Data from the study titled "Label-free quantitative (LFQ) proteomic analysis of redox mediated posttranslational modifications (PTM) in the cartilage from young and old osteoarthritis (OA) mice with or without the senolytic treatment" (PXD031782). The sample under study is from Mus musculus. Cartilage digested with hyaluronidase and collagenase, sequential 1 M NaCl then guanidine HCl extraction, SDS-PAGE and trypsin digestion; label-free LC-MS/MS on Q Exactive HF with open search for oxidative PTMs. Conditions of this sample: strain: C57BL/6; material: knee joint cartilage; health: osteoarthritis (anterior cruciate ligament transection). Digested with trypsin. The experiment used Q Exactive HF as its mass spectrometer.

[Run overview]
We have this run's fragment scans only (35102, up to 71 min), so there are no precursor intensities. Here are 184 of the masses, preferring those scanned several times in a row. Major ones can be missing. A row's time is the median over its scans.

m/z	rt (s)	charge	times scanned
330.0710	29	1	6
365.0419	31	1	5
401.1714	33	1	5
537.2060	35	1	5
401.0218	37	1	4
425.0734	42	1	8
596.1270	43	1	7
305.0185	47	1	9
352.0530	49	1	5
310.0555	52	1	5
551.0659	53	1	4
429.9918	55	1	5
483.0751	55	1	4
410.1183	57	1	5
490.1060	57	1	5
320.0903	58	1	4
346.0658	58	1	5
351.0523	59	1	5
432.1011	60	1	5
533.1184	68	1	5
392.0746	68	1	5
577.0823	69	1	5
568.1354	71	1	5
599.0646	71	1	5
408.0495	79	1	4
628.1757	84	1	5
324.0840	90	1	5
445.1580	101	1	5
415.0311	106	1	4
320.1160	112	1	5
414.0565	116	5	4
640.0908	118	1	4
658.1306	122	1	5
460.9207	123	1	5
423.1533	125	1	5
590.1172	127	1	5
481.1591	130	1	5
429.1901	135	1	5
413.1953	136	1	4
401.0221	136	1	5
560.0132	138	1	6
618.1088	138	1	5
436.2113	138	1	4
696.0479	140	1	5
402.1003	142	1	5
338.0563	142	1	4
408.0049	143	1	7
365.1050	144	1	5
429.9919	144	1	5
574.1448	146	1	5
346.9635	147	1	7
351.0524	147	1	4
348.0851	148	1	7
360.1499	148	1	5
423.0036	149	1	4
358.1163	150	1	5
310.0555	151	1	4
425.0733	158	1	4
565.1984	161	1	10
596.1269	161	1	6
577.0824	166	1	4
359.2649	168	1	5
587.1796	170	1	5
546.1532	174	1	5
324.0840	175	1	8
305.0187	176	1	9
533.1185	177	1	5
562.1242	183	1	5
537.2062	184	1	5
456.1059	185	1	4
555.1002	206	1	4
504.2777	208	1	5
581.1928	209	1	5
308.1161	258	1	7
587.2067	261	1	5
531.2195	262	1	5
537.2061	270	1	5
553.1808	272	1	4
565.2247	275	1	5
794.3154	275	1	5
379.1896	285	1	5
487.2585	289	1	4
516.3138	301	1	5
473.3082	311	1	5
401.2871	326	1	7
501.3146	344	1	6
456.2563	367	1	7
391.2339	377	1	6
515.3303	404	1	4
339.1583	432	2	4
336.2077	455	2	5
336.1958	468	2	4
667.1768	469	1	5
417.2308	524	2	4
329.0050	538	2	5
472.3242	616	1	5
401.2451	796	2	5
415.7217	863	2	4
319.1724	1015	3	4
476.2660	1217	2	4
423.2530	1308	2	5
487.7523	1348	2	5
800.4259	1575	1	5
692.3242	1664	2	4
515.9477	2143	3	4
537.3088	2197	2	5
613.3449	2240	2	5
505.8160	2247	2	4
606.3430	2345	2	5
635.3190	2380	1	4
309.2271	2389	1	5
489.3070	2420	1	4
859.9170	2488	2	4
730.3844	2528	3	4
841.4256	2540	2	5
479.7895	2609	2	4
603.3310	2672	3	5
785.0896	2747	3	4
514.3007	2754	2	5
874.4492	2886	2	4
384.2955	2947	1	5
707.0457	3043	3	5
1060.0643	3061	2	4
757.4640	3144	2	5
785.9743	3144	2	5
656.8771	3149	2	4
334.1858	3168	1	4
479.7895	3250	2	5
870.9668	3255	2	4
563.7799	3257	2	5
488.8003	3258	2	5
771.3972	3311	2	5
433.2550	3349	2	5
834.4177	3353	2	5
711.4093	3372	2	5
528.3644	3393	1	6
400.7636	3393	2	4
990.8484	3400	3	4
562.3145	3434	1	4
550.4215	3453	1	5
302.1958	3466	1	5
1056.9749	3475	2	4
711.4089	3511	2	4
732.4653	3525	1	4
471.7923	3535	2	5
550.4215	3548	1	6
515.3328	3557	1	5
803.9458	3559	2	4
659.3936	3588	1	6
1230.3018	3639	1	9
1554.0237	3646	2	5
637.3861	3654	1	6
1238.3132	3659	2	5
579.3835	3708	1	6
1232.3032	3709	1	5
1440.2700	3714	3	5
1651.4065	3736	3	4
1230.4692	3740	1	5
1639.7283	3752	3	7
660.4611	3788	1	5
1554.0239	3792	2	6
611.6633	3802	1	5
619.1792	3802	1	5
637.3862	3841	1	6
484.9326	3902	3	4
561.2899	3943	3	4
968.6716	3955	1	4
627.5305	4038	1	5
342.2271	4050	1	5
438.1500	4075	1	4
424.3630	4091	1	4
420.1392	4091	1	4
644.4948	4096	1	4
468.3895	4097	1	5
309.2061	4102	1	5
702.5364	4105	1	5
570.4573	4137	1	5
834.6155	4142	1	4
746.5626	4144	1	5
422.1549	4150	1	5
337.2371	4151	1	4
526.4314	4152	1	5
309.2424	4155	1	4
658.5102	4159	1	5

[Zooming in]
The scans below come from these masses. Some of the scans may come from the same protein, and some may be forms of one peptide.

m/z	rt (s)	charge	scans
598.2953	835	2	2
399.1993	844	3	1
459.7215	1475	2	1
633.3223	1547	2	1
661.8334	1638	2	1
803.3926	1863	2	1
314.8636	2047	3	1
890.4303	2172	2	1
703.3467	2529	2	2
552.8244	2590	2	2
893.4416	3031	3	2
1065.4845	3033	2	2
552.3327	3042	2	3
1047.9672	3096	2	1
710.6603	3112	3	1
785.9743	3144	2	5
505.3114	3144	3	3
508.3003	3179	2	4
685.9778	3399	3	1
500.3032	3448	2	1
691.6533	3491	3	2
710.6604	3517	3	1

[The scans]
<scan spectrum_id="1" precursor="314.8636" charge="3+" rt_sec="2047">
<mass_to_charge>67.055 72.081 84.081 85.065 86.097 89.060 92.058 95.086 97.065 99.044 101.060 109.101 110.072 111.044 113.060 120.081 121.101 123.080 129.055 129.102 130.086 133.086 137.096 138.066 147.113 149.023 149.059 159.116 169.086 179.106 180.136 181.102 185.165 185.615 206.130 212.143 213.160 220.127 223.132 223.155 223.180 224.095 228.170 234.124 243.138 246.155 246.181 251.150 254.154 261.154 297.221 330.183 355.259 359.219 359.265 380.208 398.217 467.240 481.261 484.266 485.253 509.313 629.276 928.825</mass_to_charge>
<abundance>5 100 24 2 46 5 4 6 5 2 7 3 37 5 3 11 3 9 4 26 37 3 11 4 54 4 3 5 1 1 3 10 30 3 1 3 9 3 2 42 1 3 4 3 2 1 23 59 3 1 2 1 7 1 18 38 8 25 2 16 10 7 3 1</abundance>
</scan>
Leading candidate: HLFSVLVK - 0.99
Protein: Chitinase-like protein 3 (Chil3, O35744)
Annotated peaks: 147.113 is y1, 246.181 is y2, 359.265 is y3, 180.136 is y3²⁺, 251.150 is b2, 398.217 is b3, 485.253 is b4, 129.102 is y1-H2O, 130.086 is y1-NH3, 228.170 is y2-H2O, 380.208 is b3-H2O, 467.240 is b4-H2O, 234.124 is b4-H2O²⁺, 223.155 is a2, 185.165 is int(VL-CO), 213.160 is int(VL), 72.081 is immonium V, 84.081 is immonium K-NH3, 86.097 is immonium L/I, 110.072 is immonium H, 120.081 is immonium F

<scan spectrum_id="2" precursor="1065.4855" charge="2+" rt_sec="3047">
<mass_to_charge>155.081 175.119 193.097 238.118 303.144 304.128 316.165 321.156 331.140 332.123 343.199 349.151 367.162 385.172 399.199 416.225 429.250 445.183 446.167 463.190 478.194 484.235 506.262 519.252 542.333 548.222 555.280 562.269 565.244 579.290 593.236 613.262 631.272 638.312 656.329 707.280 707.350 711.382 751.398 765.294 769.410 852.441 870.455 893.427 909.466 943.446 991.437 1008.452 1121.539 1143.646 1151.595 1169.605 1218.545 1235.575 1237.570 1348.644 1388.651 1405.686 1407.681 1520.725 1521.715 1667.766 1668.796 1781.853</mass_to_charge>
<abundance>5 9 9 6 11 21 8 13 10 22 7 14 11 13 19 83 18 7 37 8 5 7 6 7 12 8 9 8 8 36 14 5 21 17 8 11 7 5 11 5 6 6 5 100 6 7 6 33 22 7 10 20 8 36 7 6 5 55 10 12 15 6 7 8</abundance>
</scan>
Leading candidate: not identified

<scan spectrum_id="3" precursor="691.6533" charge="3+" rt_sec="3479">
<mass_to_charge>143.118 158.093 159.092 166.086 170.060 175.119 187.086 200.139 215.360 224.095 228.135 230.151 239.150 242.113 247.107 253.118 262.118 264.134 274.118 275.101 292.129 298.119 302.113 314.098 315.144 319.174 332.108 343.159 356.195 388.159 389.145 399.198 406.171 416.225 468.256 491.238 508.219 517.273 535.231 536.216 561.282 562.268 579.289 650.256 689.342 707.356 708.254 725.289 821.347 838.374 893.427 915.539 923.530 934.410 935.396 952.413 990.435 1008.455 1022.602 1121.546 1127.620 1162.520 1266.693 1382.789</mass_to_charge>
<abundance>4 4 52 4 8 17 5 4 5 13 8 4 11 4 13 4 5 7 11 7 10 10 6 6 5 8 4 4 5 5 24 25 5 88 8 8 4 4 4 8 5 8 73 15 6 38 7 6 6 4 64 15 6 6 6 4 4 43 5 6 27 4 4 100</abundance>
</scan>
Leading candidate: QYNFDGLNLDWQYPGSR - 0.99
Protein: Chitinase-like protein 3 (Chil3, O35744) (or a close relative)
Annotated peaks: 175.119 is y1, 319.174 is y3, 416.225 is y4, 579.289 is y5, 707.356 is y6, 893.427 is y7, 1008.455 is y8, 1121.546 is y9, 292.129 is b2, 406.171 is b3, 725.289 is b6, 838.374 is b7, 952.413 is b8, 158.093 is y1-NH3, 399.198 is y4-NH3, 562.268 is y5-NH3, 689.342 is y6-H2O, 990.435 is y8-H2O, 274.118 is b2-H2O, 275.101 is b2-NH3, 388.159 is b3-H2O, 389.145 is b3-NH3, 535.231 is b4-H2O, 536.216 is b4-NH3, 650.256 is b5-H2O, 708.254 is b6-NH3, 821.347 is b7-NH3, 934.410 is b8-H2O, 935.396 is b8-NH3, 1162.520 is b10-H2O, 264.134 is a2, 200.139 is int(LN-CO), 228.135 is int(LN), 242.113 is int(PGS), 262.118 is int(NF), 302.113 is int(DW), 315.144 is int(WQ), 343.159 is int(NLD), 159.092 is immonium W

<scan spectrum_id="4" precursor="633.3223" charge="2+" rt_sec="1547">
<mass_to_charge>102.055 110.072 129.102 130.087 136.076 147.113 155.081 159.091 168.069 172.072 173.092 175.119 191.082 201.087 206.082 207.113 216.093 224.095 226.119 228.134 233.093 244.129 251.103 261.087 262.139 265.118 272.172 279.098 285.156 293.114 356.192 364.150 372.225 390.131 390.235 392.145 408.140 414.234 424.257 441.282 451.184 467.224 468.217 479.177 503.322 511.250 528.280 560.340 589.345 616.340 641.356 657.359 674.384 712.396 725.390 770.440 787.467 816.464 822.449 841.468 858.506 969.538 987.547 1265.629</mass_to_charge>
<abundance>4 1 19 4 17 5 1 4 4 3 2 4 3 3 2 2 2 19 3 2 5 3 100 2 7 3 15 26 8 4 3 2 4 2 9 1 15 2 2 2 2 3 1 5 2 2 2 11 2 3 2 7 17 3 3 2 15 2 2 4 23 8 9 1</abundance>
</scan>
Leading candidate: DYEALNGLKDK - 0.99
Protein: Chitinase-like protein 3 (Chil3, O35744)
Annotated peaks: 147.113 is y1, 262.139 is y2, 390.235 is y3, 503.322 is y4, 560.340 is y5, 674.384 is y6, 787.467 is y7, 858.506 is y8, 987.547 is y9, 279.098 is b2, 408.140 is b3, 479.177 is b4, 129.102 is y1-H2O, 130.087 is y1-NH3, 244.129 is y2-H2O, 372.225 is y3-H2O, 657.359 is y6-NH3, 770.440 is y7-NH3, 969.538 is y9-H2O, 261.087 is b2-H2O, 390.131 is b3-H2O, 251.103 is a2, 451.184 is a4, 1265.629 is p, 172.072 is int(NG), 173.092 is int(EA-CO), 201.087 is int(EA), 228.134 is int(LN), 265.118 is int(YE-CO), 285.156 is int(LNG), 293.114 is int(YE), 356.192 is int(ALNG), 364.150 is int(YEA), 414.234 is int(GLKD), 102.055 is immonium E, 136.076 is immonium Y

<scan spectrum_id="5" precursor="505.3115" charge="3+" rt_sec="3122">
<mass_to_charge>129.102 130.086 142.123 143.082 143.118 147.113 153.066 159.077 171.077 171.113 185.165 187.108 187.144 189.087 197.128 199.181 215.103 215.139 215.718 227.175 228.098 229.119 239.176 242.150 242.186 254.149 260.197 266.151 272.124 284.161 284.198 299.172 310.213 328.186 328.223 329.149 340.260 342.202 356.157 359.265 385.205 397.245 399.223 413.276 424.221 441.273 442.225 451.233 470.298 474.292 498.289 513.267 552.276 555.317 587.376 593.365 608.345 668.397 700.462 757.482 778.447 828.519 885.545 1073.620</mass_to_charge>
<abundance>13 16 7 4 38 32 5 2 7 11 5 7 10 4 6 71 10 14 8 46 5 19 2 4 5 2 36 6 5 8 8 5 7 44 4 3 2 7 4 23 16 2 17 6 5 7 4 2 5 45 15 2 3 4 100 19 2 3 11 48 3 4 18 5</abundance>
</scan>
Leading candidate: LLLTSTGAGIIDVIK - 0.99
Protein: Chitinase-like protein 3 (Chil3, O35744)
Annotated peaks: 147.113 is y1, 260.197 is y2, 359.265 is y3, 474.292 is y4, 587.376 is y5, 700.462 is y6, 757.482 is y7, 828.519 is y8, 885.545 is y9, 1073.620 is y11, 227.175 is b2, 340.260 is b3, 129.102 is y1-H2O, 130.086 is y1-NH3, 242.186 is y2-H2O, 668.397 is b7-H2O, 199.181 is a2, 143.118 is int(GI-CO), 159.077 is int(TG), 171.077 is int(TS-H2O), 171.113 is int(GI), 187.108 is int(DV-CO), 187.144 is int(LT-CO), 189.087 is int(TS), 197.128 is int(LT-H2O), 215.103 is int(DV), 215.139 is int(LT), 229.119 is int(ID), 242.150 is int(AGI), 284.198 is int(GII), 299.172 is int(GAGI), 310.213 is int(LLT-H2O), 328.186 is int(IDV), 328.223 is int(LLT), 342.202 is int(IID), 399.223 is int(GIID), 441.273 is int(IIDV)

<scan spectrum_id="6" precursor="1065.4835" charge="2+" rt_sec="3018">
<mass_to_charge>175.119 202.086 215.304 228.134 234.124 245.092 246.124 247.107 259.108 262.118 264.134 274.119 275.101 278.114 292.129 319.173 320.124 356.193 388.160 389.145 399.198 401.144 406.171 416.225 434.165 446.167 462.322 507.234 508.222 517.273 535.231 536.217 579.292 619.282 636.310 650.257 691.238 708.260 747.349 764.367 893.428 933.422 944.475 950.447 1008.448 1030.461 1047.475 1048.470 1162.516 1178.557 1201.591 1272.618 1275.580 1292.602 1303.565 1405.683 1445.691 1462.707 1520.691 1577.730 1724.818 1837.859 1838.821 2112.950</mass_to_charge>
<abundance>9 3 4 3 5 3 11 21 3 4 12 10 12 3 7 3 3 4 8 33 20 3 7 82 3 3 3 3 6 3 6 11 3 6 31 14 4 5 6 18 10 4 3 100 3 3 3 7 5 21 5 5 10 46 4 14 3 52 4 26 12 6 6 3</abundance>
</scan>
Leading candidate: not identified

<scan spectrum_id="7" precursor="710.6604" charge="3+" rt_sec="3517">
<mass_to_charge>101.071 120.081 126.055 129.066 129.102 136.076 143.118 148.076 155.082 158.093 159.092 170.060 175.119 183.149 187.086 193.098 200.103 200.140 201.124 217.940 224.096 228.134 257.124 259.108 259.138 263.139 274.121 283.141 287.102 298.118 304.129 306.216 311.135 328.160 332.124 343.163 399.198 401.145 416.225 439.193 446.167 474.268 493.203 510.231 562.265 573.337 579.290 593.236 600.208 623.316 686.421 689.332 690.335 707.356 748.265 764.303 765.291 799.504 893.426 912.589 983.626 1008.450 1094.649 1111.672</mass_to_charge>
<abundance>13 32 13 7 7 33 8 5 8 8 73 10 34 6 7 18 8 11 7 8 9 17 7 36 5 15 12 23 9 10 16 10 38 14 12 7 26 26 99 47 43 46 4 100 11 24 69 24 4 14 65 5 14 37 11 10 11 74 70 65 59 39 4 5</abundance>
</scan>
Leading candidate: unidentified

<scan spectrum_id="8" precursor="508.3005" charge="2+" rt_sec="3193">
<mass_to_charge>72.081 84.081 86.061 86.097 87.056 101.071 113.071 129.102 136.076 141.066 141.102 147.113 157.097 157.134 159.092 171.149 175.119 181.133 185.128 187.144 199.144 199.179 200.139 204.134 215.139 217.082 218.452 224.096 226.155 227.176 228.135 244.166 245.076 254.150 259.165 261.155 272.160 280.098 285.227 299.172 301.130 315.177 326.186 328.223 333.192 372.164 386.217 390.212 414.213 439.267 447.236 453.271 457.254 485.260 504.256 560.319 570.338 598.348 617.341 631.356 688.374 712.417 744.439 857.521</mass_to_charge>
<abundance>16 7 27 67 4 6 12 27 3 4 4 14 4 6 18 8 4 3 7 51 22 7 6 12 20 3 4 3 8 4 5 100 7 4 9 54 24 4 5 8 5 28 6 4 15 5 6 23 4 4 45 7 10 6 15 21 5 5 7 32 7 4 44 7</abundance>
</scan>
Leading candidate: [Carbamidomethyl]-TLLAIGGWK - 0.85
Protein: Chitinase-like protein 3 (Chil3, O35744) (or a close relative)
Annotated peaks: 147.113 is y1, 333.192 is y2, 390.212 is y3, 447.236 is y4, 560.319 is y5, 631.356 is y6, 744.439 is y7, 857.521 is y8, 272.160 is b2, 129.102 is y1-H2O, 254.150 is b2-H2O, 244.166 is a2, 157.134 is int(LA-CO), 185.128 is int(LA), 199.179 is int(LL-CO), 227.176 is int(LL), 228.135 is int(IGG), 299.172 is int(AIGG), 301.130 is int(GGW), 414.213 is int(IGGW), 84.081 is immonium K-NH3, 86.097 is immonium L/I, 159.092 is immonium W

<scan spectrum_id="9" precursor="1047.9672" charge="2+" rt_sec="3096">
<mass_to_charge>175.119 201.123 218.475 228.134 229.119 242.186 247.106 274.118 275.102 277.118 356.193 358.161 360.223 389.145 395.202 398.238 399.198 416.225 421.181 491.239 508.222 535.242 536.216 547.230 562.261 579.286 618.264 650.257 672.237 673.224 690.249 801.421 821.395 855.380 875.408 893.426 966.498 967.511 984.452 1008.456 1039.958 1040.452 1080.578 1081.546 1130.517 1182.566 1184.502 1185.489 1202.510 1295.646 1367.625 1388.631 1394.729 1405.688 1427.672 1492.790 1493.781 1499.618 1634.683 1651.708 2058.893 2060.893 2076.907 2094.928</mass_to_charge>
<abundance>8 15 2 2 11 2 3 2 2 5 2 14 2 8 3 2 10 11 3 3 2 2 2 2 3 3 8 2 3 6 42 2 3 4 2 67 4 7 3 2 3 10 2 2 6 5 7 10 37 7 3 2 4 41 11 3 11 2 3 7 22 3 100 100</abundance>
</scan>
Leading candidate: QYNFDGLNLDWQYPGSR and a sodium ion in place of a proton (+21.982 Da), position not fixed by the fragments - 0.40
Protein: Chitinase-like protein 3 (Chil3, O35744) (or a close relative), if the peptide is right
Annotated peaks: 175.119 is y1, 416.225 is y4, 579.286 is y5, 893.426 is y7, 1008.456 is y8, 1405.688 is y12, 690.249 is b5, 1202.510 is b10, 399.198 is y4-NH3, 562.261 is y5-NH3, 875.408 is y7-H2O, 274.118 is b2-H2O, 275.102 is b2-NH3, 389.145 is b3-NH3, 536.216 is b4-NH3, 672.237 is b5-H2O, 673.224 is b5-NH3, 1184.502 is b10-H2O, 1185.489 is b10-NH3, 1499.618 is b12-NH3, 2094.928 is p, 398.238 is int(GLNL)

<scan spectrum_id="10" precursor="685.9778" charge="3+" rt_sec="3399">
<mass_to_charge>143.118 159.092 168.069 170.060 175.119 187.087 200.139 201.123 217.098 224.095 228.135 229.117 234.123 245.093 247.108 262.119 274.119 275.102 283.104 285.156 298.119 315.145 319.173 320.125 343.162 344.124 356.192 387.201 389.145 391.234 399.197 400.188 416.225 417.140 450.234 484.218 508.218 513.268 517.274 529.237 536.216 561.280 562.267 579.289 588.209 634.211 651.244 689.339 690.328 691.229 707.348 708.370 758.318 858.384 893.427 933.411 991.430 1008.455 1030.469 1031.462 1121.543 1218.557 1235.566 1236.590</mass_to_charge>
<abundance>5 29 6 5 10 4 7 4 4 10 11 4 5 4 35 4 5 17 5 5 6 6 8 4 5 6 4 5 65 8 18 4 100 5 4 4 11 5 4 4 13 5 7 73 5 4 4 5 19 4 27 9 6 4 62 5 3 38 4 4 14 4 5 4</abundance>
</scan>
Against scan 3, this peptide measures about 17.03 Da lighter. Recurring here: that scan's y1, y3, y4, y5, y6, y7, y8 and y9. Shifted by that mass: that scan's b2 to 275.102, b3 to 389.145.
Leading candidate: [Gln->pyro-Glu]-QYNFDGLNLDWQYPGSR - 0.99
Protein: Chitinase-like protein 3 (Chil3, O35744) (or a close relative)
Annotated peaks: 175.119 is y1, 319.173 is y3, 416.225 is y4, 579.289 is y5, 707.348 is y6, 893.427 is y7, 1008.455 is y8, 1121.543 is y9, 275.102 is b2, 389.145 is b3, 536.216 is b4, 651.244 is b5, 399.197 is y4-NH3, 562.267 is y5-NH3, 689.339 is y6-H2O, 690.328 is y6-NH3, 991.430 is y8-NH3, 1218.557 is y10-NH3, 634.211 is b5-NH3, 691.229 is b6-NH3, 1030.469 is b9-H2O, 247.108 is a2, 508.218 is a4, 200.139 is int(LN-CO), 201.123 is int(LD-CO), 228.135 is int(LN), 229.117 is int(LD), 234.123 is int(NF-CO), 262.119 is int(NF), 285.156 is int(GLN), 315.145 is int(WQ), 320.125 is int(FDG), 343.162 is int(NLD), 529.237 is int(NLDW), 159.092 is immonium W

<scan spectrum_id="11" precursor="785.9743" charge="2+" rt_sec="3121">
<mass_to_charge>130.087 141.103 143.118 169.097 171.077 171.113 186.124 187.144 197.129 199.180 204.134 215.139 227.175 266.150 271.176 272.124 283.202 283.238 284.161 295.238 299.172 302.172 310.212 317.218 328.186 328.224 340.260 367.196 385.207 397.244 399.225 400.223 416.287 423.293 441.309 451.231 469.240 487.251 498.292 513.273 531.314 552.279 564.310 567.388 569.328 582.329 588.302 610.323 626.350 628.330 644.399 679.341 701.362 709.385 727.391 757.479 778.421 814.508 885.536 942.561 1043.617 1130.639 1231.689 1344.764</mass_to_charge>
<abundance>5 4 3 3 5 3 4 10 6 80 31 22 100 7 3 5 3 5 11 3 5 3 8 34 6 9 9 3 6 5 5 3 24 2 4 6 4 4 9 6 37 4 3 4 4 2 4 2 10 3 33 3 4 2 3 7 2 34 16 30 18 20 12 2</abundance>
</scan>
Leading candidate: no confident match

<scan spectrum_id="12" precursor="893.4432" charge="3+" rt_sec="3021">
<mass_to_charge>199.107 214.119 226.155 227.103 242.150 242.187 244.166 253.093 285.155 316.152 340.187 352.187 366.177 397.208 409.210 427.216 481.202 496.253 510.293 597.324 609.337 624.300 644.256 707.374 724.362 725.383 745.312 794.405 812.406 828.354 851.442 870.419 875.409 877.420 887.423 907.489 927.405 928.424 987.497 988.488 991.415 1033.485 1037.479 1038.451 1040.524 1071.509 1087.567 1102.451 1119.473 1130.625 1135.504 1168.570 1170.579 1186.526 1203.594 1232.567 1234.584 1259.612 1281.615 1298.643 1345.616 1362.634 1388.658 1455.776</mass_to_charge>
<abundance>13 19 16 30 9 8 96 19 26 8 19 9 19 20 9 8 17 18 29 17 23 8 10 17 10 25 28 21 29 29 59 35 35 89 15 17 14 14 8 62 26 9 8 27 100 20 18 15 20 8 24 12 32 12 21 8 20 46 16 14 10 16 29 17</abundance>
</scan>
Leading candidate: [Carbamidomethyl]-IPELSQSLDYIQVM[Oxidation]TYDLHDPK - 0.75
Protein: Chitinase-like protein 3 (Chil3, O35744) (or a close relative), if the peptide is right
Annotated peaks: 244.166 is y2, 496.253 is y4, 609.337 is y5, 724.362 is y6, 887.423 is y7, 988.488 is y8, 1135.504 is y9, 1234.584 is y10, 1362.634 is y11, 877.420 is y14²⁺, 397.208 is b3, 510.293 is b4, 597.324 is b5, 725.383 is b6, 812.406 is b7, 1040.524 is b9, 1203.594 is b10, 226.155 is y2-H2O, 1071.509 is y9-CH4SO, 1170.579 is y10-CH4SO, 1345.616 is y11-NH3, 707.374 is b6-H2O, 794.405 is b7-H2O, 907.489 is b8-H2O, 1298.643 is b11-H2O, 199.107 is int(PE-CO), 227.103 is int(PE), 242.150 is int(IQ), 253.093 is int(HD), 316.152 is int(SLD), 340.187 is int(PEL), 366.177 is int(DLH), 427.216 is int(PELS), 481.202 is int(DLHD)

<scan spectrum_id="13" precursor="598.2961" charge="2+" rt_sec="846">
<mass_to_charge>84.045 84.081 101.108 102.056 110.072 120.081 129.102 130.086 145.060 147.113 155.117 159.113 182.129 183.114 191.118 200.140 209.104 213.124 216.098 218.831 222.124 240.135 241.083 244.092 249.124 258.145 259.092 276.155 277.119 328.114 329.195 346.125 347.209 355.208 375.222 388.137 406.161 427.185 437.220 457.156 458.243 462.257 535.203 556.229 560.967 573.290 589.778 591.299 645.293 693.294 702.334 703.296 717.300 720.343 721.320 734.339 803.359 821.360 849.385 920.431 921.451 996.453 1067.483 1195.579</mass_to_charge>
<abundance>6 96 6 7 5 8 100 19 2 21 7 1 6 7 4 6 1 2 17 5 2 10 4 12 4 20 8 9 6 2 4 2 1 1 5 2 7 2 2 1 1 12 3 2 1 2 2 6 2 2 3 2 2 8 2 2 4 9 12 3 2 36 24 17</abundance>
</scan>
Leading candidate: KAFEEESVEK - 0.99
Protein: Chitinase-like protein 3 (Chil3, O35744)
Annotated peaks: 147.113 is y1, 276.155 is y2, 375.222 is y3, 462.257 is y4, 591.299 is y5, 720.343 is y6, 849.385 is y7, 996.453 is y8, 1067.483 is y9, 200.140 is b2, 347.209 is b3, 734.339 is b6, 821.360 is b7, 920.431 is b8, 129.102 is y1-H2O, 130.086 is y1-NH3, 258.145 is y2-H2O, 573.290 is y5-H2O, 702.334 is y6-H2O, 182.129 is b2-H2O, 183.114 is b2-NH3, 329.195 is b3-H2O, 458.243 is b4-H2O, 717.300 is b6-NH3, 803.359 is b7-H2O, 101.108 is a1, 589.778 is p-NH3²⁺, 1195.579 is p, 241.083 is int(EE-H2O), 249.124 is int(FE-CO), 259.092 is int(EE), 277.119 is int(FE), 328.114 is int(EES-H2O), 346.125 is int(EES), 388.137 is int(EEE), 406.161 is int(FEE), 535.203 is int(FEEE), 84.045 is immonium E-H2O, 84.081 is immonium K-NH3, 102.056 is immonium E, 120.081 is immonium F

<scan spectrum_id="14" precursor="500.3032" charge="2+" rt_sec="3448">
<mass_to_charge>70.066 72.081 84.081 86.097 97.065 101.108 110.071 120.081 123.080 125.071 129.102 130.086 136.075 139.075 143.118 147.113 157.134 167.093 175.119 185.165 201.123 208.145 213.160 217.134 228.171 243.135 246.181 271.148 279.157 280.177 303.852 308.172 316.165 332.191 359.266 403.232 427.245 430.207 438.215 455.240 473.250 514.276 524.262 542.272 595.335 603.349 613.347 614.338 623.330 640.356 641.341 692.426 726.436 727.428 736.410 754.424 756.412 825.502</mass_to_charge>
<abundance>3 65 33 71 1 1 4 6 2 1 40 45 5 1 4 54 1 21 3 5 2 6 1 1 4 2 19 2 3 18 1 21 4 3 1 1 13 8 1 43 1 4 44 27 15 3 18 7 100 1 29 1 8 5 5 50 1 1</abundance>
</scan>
Relative to scan 1, the neutral mass is about 57.02 Da heavier. Shared peaks include that scan's y1, y2 and y3. Moved by the same mass: scan 1's b2 to 308.172, b3 to 455.240, b4 to 542.272.
Leading candidate: [Carbamidomethyl]-HLFSVLVK - 0.75
Protein: Chitinase-like protein 3 (Chil3, O35744), if the peptide is right
Annotated peaks: 147.113 is y1, 246.181 is y2, 359.266 is y3, 308.172 is b2, 455.240 is b3, 542.272 is b4, 641.341 is b5, 754.424 is b6, 427.245 is b7²⁺, 129.102 is y1-H2O, 130.086 is y1-NH3, 228.171 is y2-H2O, 524.262 is b4-H2O, 623.330 is b5-H2O, 736.410 is b6-H2O, 167.093 is a1, 280.177 is a2, 514.276 is a4, 613.347 is a5, 185.165 is int(VL-CO), 213.160 is int(VL), 72.081 is immonium V, 84.081 is immonium K-NH3, 86.097 is immonium L/I, 101.108 is immonium K, 110.071 is immonium H, 120.081 is immonium F

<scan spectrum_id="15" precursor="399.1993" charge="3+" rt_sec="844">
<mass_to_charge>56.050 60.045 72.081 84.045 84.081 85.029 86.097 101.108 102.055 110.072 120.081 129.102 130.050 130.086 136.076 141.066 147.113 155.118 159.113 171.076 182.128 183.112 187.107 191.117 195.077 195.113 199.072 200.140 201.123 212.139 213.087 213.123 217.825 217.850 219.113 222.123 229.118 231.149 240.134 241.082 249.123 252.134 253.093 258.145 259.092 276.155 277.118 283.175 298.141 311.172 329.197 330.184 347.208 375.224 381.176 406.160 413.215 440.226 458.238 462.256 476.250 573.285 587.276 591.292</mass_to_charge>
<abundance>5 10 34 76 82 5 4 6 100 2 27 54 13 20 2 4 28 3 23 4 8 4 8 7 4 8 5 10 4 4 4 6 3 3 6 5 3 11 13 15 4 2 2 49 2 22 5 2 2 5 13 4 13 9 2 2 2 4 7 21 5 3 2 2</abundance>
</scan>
The same neutral mass as scan 13, at another charge and at about the same time. Shared peaks include that scan's b2, b3, y1, y2, y3 and y4.
Leading candidate: KAFEEESVEK - 0.99
Protein: Chitinase-like protein 3 (Chil3, O35744)
Annotated peaks: 147.113 is y1, 276.155 is y2, 375.224 is y3, 462.256 is y4, 200.140 is b2, 347.208 is b3, 476.250 is b4, 129.102 is y1-H2O, 130.086 is y1-NH3, 258.145 is y2-H2O, 573.285 is y5-H2O, 182.128 is b2-H2O, 183.112 is b2-NH3, 329.197 is b3-H2O, 330.184 is b3-NH3, 458.238 is b4-H2O, 101.108 is a1, 406.160 is int(FEE), 60.045 is immonium S, 72.081 is immonium V, 84.045 is immonium E-H2O, 84.081 is immonium K-NH3, 102.055 is immonium E, 120.081 is immonium F

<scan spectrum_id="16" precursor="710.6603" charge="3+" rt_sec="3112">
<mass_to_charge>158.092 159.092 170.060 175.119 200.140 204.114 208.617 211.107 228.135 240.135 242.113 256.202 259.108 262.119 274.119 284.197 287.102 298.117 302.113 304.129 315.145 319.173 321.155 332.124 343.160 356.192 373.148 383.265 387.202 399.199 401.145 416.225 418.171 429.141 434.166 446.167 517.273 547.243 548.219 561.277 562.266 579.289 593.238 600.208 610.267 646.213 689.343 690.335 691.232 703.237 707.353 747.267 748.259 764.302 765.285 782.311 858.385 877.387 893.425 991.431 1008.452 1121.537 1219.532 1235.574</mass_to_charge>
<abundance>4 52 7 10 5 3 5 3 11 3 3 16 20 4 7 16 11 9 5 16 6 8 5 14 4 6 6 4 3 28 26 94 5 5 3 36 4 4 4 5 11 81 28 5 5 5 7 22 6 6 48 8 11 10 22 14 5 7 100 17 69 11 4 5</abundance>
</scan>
Leading candidate: [Carbamidomethyl]-QYNFDGLNLDWQYPGSR - 0.25
Protein: Chitinase-like protein 3 (Chil3, O35744) (or a close relative), if the peptide is right
Annotated peaks: 175.119 is y1, 319.173 is y3, 416.225 is y4, 208.617 is y4²⁺, 579.289 is y5, 707.353 is y6, 893.425 is y7, 1008.452 is y8, 1121.537 is y9, 561.277 is y9²⁺, 1235.574 is y10, 610.267 is b4, 782.311 is b6, 399.199 is y4-NH3, 562.266 is y5-NH3, 689.343 is y6-H2O, 332.124 is b2-NH3, 446.167 is b3-NH3, 593.238 is b4-NH3, 764.302 is b6-H2O, 765.285 is b6-NH3, 877.387 is b7-H2O, 991.431 is b8-H2O, 1219.532 is b10-H2O, 158.092 is a1, 321.155 is a2, 200.140 is int(LN-CO), 228.135 is int(LN), 242.113 is int(PGS), 262.119 is int(NF), 274.119 is int(DW-CO), 302.113 is int(DW), 315.145 is int(WQ), 343.160 is int(NLD), 434.166 is int(NFDG), 159.092 is immonium W

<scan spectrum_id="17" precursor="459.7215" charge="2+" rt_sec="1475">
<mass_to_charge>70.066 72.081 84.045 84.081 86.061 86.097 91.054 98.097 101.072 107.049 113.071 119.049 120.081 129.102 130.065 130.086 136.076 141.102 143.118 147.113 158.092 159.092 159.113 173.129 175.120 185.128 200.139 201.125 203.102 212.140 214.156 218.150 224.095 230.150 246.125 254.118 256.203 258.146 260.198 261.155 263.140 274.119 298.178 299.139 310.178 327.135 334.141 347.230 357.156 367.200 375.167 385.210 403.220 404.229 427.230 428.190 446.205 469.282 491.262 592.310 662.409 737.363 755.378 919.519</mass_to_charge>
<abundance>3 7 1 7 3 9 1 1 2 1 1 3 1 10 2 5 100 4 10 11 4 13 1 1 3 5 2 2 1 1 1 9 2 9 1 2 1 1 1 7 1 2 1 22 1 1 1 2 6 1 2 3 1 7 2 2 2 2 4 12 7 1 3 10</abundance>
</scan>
Leading candidate: YYTSWAK - 0.99
Protein: Chitinase-like protein 3 (Chil3, O35744) (or a close relative)
Annotated peaks: 147.113 is y1, 218.150 is y2, 404.229 is y3, 491.262 is y4, 592.310 is y5, 755.378 is y6, 327.135 is b2, 129.102 is y1-H2O, 130.086 is y1-NH3, 200.139 is y2-H2O, 201.125 is y2-NH3, 737.363 is y6-H2O, 299.139 is a2, 246.125 is int(SW-CO), 274.119 is int(SW), 357.156 is int(TSW-H2O), 375.167 is int(TSW), 446.205 is int(TSWA), 84.081 is immonium K-NH3, 136.076 is immonium Y, 159.092 is immonium W

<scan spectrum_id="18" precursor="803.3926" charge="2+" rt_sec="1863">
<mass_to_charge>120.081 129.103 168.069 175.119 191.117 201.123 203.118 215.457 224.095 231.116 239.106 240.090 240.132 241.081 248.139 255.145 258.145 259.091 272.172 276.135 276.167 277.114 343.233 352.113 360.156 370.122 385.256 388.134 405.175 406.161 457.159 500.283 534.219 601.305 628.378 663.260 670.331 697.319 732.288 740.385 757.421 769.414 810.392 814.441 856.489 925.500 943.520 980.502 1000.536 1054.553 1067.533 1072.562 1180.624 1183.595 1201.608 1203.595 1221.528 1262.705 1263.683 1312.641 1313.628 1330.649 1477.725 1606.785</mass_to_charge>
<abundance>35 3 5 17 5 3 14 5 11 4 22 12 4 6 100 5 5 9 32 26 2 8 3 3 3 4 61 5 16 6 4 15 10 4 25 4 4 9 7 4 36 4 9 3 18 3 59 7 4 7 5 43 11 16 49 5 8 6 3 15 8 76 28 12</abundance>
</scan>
Leading candidate: [Carbamidomethyl]-AFEEESVEKDIPR - 0.85
Protein: Chitinase-like protein 3 (Chil3, O35744)
Annotated peaks: 175.119 is y1, 272.172 is y2, 385.256 is y3, 500.283 is y4, 628.378 is y5, 757.421 is y6, 856.489 is y7, 943.520 is y8, 1072.562 is y9, 1201.608 is y10, 601.305 is y10²⁺, 1330.649 is y11, 1477.725 is y12, 276.135 is b2, 405.175 is b3, 534.219 is b4, 663.260 is b5, 1221.528 is b10, 255.145 is y2-NH3, 1054.553 is y9-H2O, 1183.595 is y10-H2O, 1312.641 is y11-H2O, 1313.628 is y11-NH3, 732.288 is b6-H2O, 248.139 is a2, 240.132 is int(EK-H2O), 241.081 is int(EE-H2O), 258.145 is int(EK), 259.091 is int(EE), 370.122 is int(EEE-H2O), 388.134 is int(EEE), 406.161 is int(FEE), 120.081 is immonium F

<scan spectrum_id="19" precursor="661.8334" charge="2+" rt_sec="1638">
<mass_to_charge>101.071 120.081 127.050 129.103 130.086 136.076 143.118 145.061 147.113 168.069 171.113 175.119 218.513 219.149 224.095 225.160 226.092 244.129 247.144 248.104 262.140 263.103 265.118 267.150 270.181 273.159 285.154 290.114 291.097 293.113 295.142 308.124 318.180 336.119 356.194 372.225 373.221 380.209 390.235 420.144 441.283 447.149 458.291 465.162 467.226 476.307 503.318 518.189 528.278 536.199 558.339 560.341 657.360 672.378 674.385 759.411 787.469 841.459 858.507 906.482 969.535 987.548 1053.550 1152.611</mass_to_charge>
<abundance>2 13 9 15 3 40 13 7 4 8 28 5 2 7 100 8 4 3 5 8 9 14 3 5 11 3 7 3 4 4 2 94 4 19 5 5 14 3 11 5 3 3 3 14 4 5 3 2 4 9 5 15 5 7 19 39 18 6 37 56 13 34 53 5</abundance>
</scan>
Leading candidate: [Carbamidomethyl]-DYEALNGLKDK - 0.40 / D[Carbamidomethyl]YEALNGLKDK - 0.15
The site of the modification is ambiguous.
Protein: Chitinase-like protein 3 (Chil3, O35744), if the peptide is right
Annotated peaks, taking the likeliest candidate: 147.113 is y1, 262.140 is y2, 390.235 is y3, 503.318 is y4, 560.341 is y5, 674.385 is y6, 787.469 is y7, 858.507 is y8, 987.548 is y9, 336.119 is b2, 465.162 is b3, 536.199 is b4, 129.103 is y1-H2O, 130.086 is y1-NH3, 244.129 is y2-H2O, 372.225 is y3-H2O, 657.360 is y6-NH3, 969.535 is y9-H2O, 447.149 is b3-H2O, 518.189 is b4-H2O, 145.061 is a1, 308.124 is a2, 143.118 is int(GL-CO), 171.113 is int(GL), 265.118 is int(YE-CO), 285.154 is int(LNG), 293.113 is int(YE), 356.194 is int(ALNG), 136.076 is immonium Y

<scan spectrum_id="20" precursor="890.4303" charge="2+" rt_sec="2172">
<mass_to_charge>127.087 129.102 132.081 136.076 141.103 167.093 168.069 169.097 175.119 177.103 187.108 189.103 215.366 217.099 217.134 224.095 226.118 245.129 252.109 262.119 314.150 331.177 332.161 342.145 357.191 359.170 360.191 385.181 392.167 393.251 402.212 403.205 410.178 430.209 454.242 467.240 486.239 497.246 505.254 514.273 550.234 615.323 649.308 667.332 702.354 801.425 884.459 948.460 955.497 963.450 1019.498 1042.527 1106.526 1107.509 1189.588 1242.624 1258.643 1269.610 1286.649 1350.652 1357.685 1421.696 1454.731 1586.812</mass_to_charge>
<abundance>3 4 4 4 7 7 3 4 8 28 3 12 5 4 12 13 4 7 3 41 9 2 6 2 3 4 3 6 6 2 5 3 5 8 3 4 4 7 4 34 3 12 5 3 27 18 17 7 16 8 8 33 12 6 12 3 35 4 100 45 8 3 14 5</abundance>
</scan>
Leading candidate: [Carbamidomethyl]-FGPAPFSAM[Oxidation]VSTPQNR - 0.75
Protein: Chitinase-like protein 3 (Chil3, O35744), if the peptide is right
Annotated peaks: 175.119 is y1, 514.273 is y4, 615.323 is y5, 702.354 is y6, 801.425 is y7, 948.460 is y8, 1019.498 is y9, 1106.526 is y10, 1350.652 is y12, 1421.696 is y13, 262.119 is b2, 359.170 is b3, 430.209 is b4, 497.246 is y4-NH3, 884.459 is y8-CH4SO, 955.497 is y9-CH4SO, 1042.527 is y10-CH4SO, 1286.649 is y12-CH4SO, 1357.685 is y13-CH4SO, 1454.731 is y14-CH4SO, 177.103 is a1, 331.177 is a3, 402.212 is a4, 226.118 is int(GPA), 314.150 is int(PFS-H2O), 332.161 is int(PFS), 550.234 is int(PFSAM[Oxidation])

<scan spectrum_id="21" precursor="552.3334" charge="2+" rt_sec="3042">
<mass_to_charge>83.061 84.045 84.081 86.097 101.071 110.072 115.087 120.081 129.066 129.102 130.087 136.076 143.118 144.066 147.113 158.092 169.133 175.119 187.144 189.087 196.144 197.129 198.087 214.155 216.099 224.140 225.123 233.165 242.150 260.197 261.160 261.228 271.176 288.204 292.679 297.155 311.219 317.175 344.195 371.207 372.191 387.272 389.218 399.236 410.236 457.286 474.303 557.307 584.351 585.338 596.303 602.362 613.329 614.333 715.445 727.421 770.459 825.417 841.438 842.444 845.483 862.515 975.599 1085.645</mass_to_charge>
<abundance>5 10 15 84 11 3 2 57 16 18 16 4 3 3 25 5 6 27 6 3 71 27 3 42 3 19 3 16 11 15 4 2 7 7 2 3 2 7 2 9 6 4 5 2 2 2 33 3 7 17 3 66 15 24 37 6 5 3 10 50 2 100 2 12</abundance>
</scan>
Leading candidate: QIFIQSVIR - 0.99
Protein: Chitinase-like protein 3 (Chil3, O35744)
Annotated peaks: 175.119 is y1, 288.204 is y2, 387.272 is y3, 474.303 is y4, 602.362 is y5, 715.445 is y6, 862.515 is y7, 975.599 is y8, 242.150 is b2, 389.218 is b3, 158.092 is y1-NH3, 271.176 is y2-NH3, 584.351 is y5-H2O, 585.338 is y5-NH3, 292.679 is y5-H2O²⁺, 845.483 is y7-NH3, 224.140 is b2-H2O, 225.123 is b2-NH3, 371.207 is b3-H2O, 372.191 is b3-NH3, 613.329 is b5-NH3, 101.071 is a1, 214.155 is a2, 198.087 is int(QS-H2O), 216.099 is int(QS), 233.165 is int(IF-CO), 261.160 is int(IF), 84.045 is immonium Q-NH3, 86.097 is immonium L/I, 120.081 is immonium F

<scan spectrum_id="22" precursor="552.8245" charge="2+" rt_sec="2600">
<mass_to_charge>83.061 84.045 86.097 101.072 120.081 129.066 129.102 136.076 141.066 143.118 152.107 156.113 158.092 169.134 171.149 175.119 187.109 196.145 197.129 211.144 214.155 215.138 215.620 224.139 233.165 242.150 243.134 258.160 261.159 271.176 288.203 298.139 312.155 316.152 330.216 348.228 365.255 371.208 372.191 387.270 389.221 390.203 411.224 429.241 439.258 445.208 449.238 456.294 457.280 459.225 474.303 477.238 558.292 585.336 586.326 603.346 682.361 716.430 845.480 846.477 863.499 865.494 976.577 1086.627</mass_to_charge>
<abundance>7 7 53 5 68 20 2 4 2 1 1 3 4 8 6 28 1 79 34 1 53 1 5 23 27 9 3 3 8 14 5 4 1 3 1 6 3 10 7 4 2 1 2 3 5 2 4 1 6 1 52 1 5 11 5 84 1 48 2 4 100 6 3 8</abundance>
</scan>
Against scan 21, the neutral mass is about 0.98 Da heavier. The peaks in common include scan 21's b2, b3, y1, y2, y3 and y4. Shifted by that mass: that scan's y5 to 603.346, y6 to 716.430, y7 to 863.499, y8 to 976.577.
Leading candidate: QIFIQ[Deamidated]SVIR - 0.99
Protein: Chitinase-like protein 3 (Chil3, O35744)
Annotated peaks: 175.119 is y1, 288.203 is y2, 387.270 is y3, 474.303 is y4, 603.346 is y5, 716.430 is y6, 863.499 is y7, 976.577 is y8, 242.150 is b2, 389.221 is b3, 158.092 is y1-NH3, 271.176 is y2-NH3, 456.294 is y4-H2O, 457.280 is y4-NH3, 585.336 is y5-H2O, 846.477 is y7-NH3, 224.139 is b2-H2O, 371.208 is b3-H2O, 372.191 is b3-NH3, 101.072 is a1, 214.155 is a2, 187.109 is int(SV), 215.138 is int(IQ[Deamidated]-CO), 233.165 is int(IF-CO), 243.134 is int(IQ[Deamidated]), 261.159 is int(IF), 298.139 is int(Q[Deamidated]SV-H2O), 316.152 is int(Q[Deamidated]SV), 390.203 is int(FIQ[Deamidated]), 477.238 is int(FIQ[Deamidated]S), 84.045 is immonium Q-NH3, 86.097 is immonium L/I, 120.081 is immonium F

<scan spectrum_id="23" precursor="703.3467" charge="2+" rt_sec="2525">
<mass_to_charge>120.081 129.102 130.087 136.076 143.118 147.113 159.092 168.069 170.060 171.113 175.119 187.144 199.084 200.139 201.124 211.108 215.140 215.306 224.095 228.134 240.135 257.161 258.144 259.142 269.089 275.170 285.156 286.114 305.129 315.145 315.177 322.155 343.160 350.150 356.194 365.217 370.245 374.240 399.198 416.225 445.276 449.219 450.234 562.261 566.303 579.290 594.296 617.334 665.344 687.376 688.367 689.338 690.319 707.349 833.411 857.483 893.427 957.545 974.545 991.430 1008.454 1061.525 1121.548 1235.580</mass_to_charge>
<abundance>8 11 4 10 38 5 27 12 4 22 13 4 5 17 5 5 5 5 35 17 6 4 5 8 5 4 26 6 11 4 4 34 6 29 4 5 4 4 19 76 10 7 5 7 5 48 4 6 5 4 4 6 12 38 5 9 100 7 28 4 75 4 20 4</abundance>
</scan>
Compared with scan 3, this peptide measures about 667.26 Da lighter. Recurring here: that scan's y1, y4, y5, y6, y7, y8 and y9. Shifted by that mass: scan 3's b7 to 171.113 (b2 here), b8 to 285.156 (b3 here).
Leading candidate: GLNLDWQYPGSR - 0.99
Protein: Chitinase-like protein 3 (Chil3, O35744) (or a close relative)
Annotated peaks: 175.119 is y1, 416.225 is y4, 579.290 is y5, 707.349 is y6, 893.427 is y7, 1008.454 is y8, 1121.548 is y9, 1235.580 is y10, 171.113 is b2, 285.156 is b3, 399.198 is y4-NH3, 562.261 is y5-NH3, 689.338 is y6-H2O, 690.319 is y6-NH3, 991.430 is y8-NH3, 143.118 is a2, 257.161 is a3, 200.139 is int(LN-CO), 228.134 is int(LN), 315.145 is int(WQ), 343.160 is int(NLD), 136.076 is immonium Y, 159.092 is immonium W

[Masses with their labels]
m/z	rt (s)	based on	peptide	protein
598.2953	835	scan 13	KAFEEESVEK	Chil3
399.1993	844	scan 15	KAFEEESVEK	Chil3
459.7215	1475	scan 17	YYTSWAK	Chil3 (or a close relative)
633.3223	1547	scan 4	DYEALNGLKDK	Chil3
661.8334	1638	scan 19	[Carbamidomethyl]-DYEALNGLKDK (only a guess)	Chil3, if the peptide is right
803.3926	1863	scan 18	[Carbamidomethyl]-AFEEESVEKDIPR	Chil3
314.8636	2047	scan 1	HLFSVLVK	Chil3
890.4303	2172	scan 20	[Carbamidomethyl]-FGPAPFSAM[Oxidation]VSTPQNR (uncertain)	Chil3, if the peptide is right
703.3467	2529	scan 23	GLNLDWQYPGSR	Chil3 (or a close relative)
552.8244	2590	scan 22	QIFIQ[Deamidated]SVIR	Chil3
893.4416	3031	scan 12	[Carbamidomethyl]-IPELSQSLDYIQVM[Oxidation]TYDLHDPK (uncertain)	Chil3 (or a close relative), if the peptide is right
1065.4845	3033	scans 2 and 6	unknown	-
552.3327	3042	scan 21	QIFIQSVIR	Chil3
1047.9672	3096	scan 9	QYNFDGLNLDWQYPGSR + a sodium ion in place of a proton (+21.982 Da) (site open) (only a guess)	Chil3 (or a close relative), if the peptide is right
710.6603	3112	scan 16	[Carbamidomethyl]-QYNFDGLNLDWQYPGSR (only a guess)	Chil3 (or a close relative), if the peptide is right
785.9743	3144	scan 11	unknown	-
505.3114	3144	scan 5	LLLTSTGAGIIDVIK	Chil3
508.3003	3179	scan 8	[Carbamidomethyl]-TLLAIGGWK	Chil3 (or a close relative)
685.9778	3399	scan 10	[Gln->pyro-Glu]-QYNFDGLNLDWQYPGSR	Chil3 (or a close relative)
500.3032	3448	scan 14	[Carbamidomethyl]-HLFSVLVK (uncertain)	Chil3, if the peptide is right
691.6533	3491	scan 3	QYNFDGLNLDWQYPGSR	Chil3 (or a close relative)
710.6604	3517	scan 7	unknown	-

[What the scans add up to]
- Scans 1, 3, 4, 5, 8, 10, 13, 15, 17, 18, 21, 22 and 23: 10 peptides of Chitinase-like protein 3 (Chil3, O35744). These scans cover residues 27-33, 76-86, 92-100, 117-125, 129-145, 153-160 and 164-192 of its 398 residues. 4 of the peptides could also come from a close relative. Scans 9, 12, 14, 16, 19 and 20 may belong here too.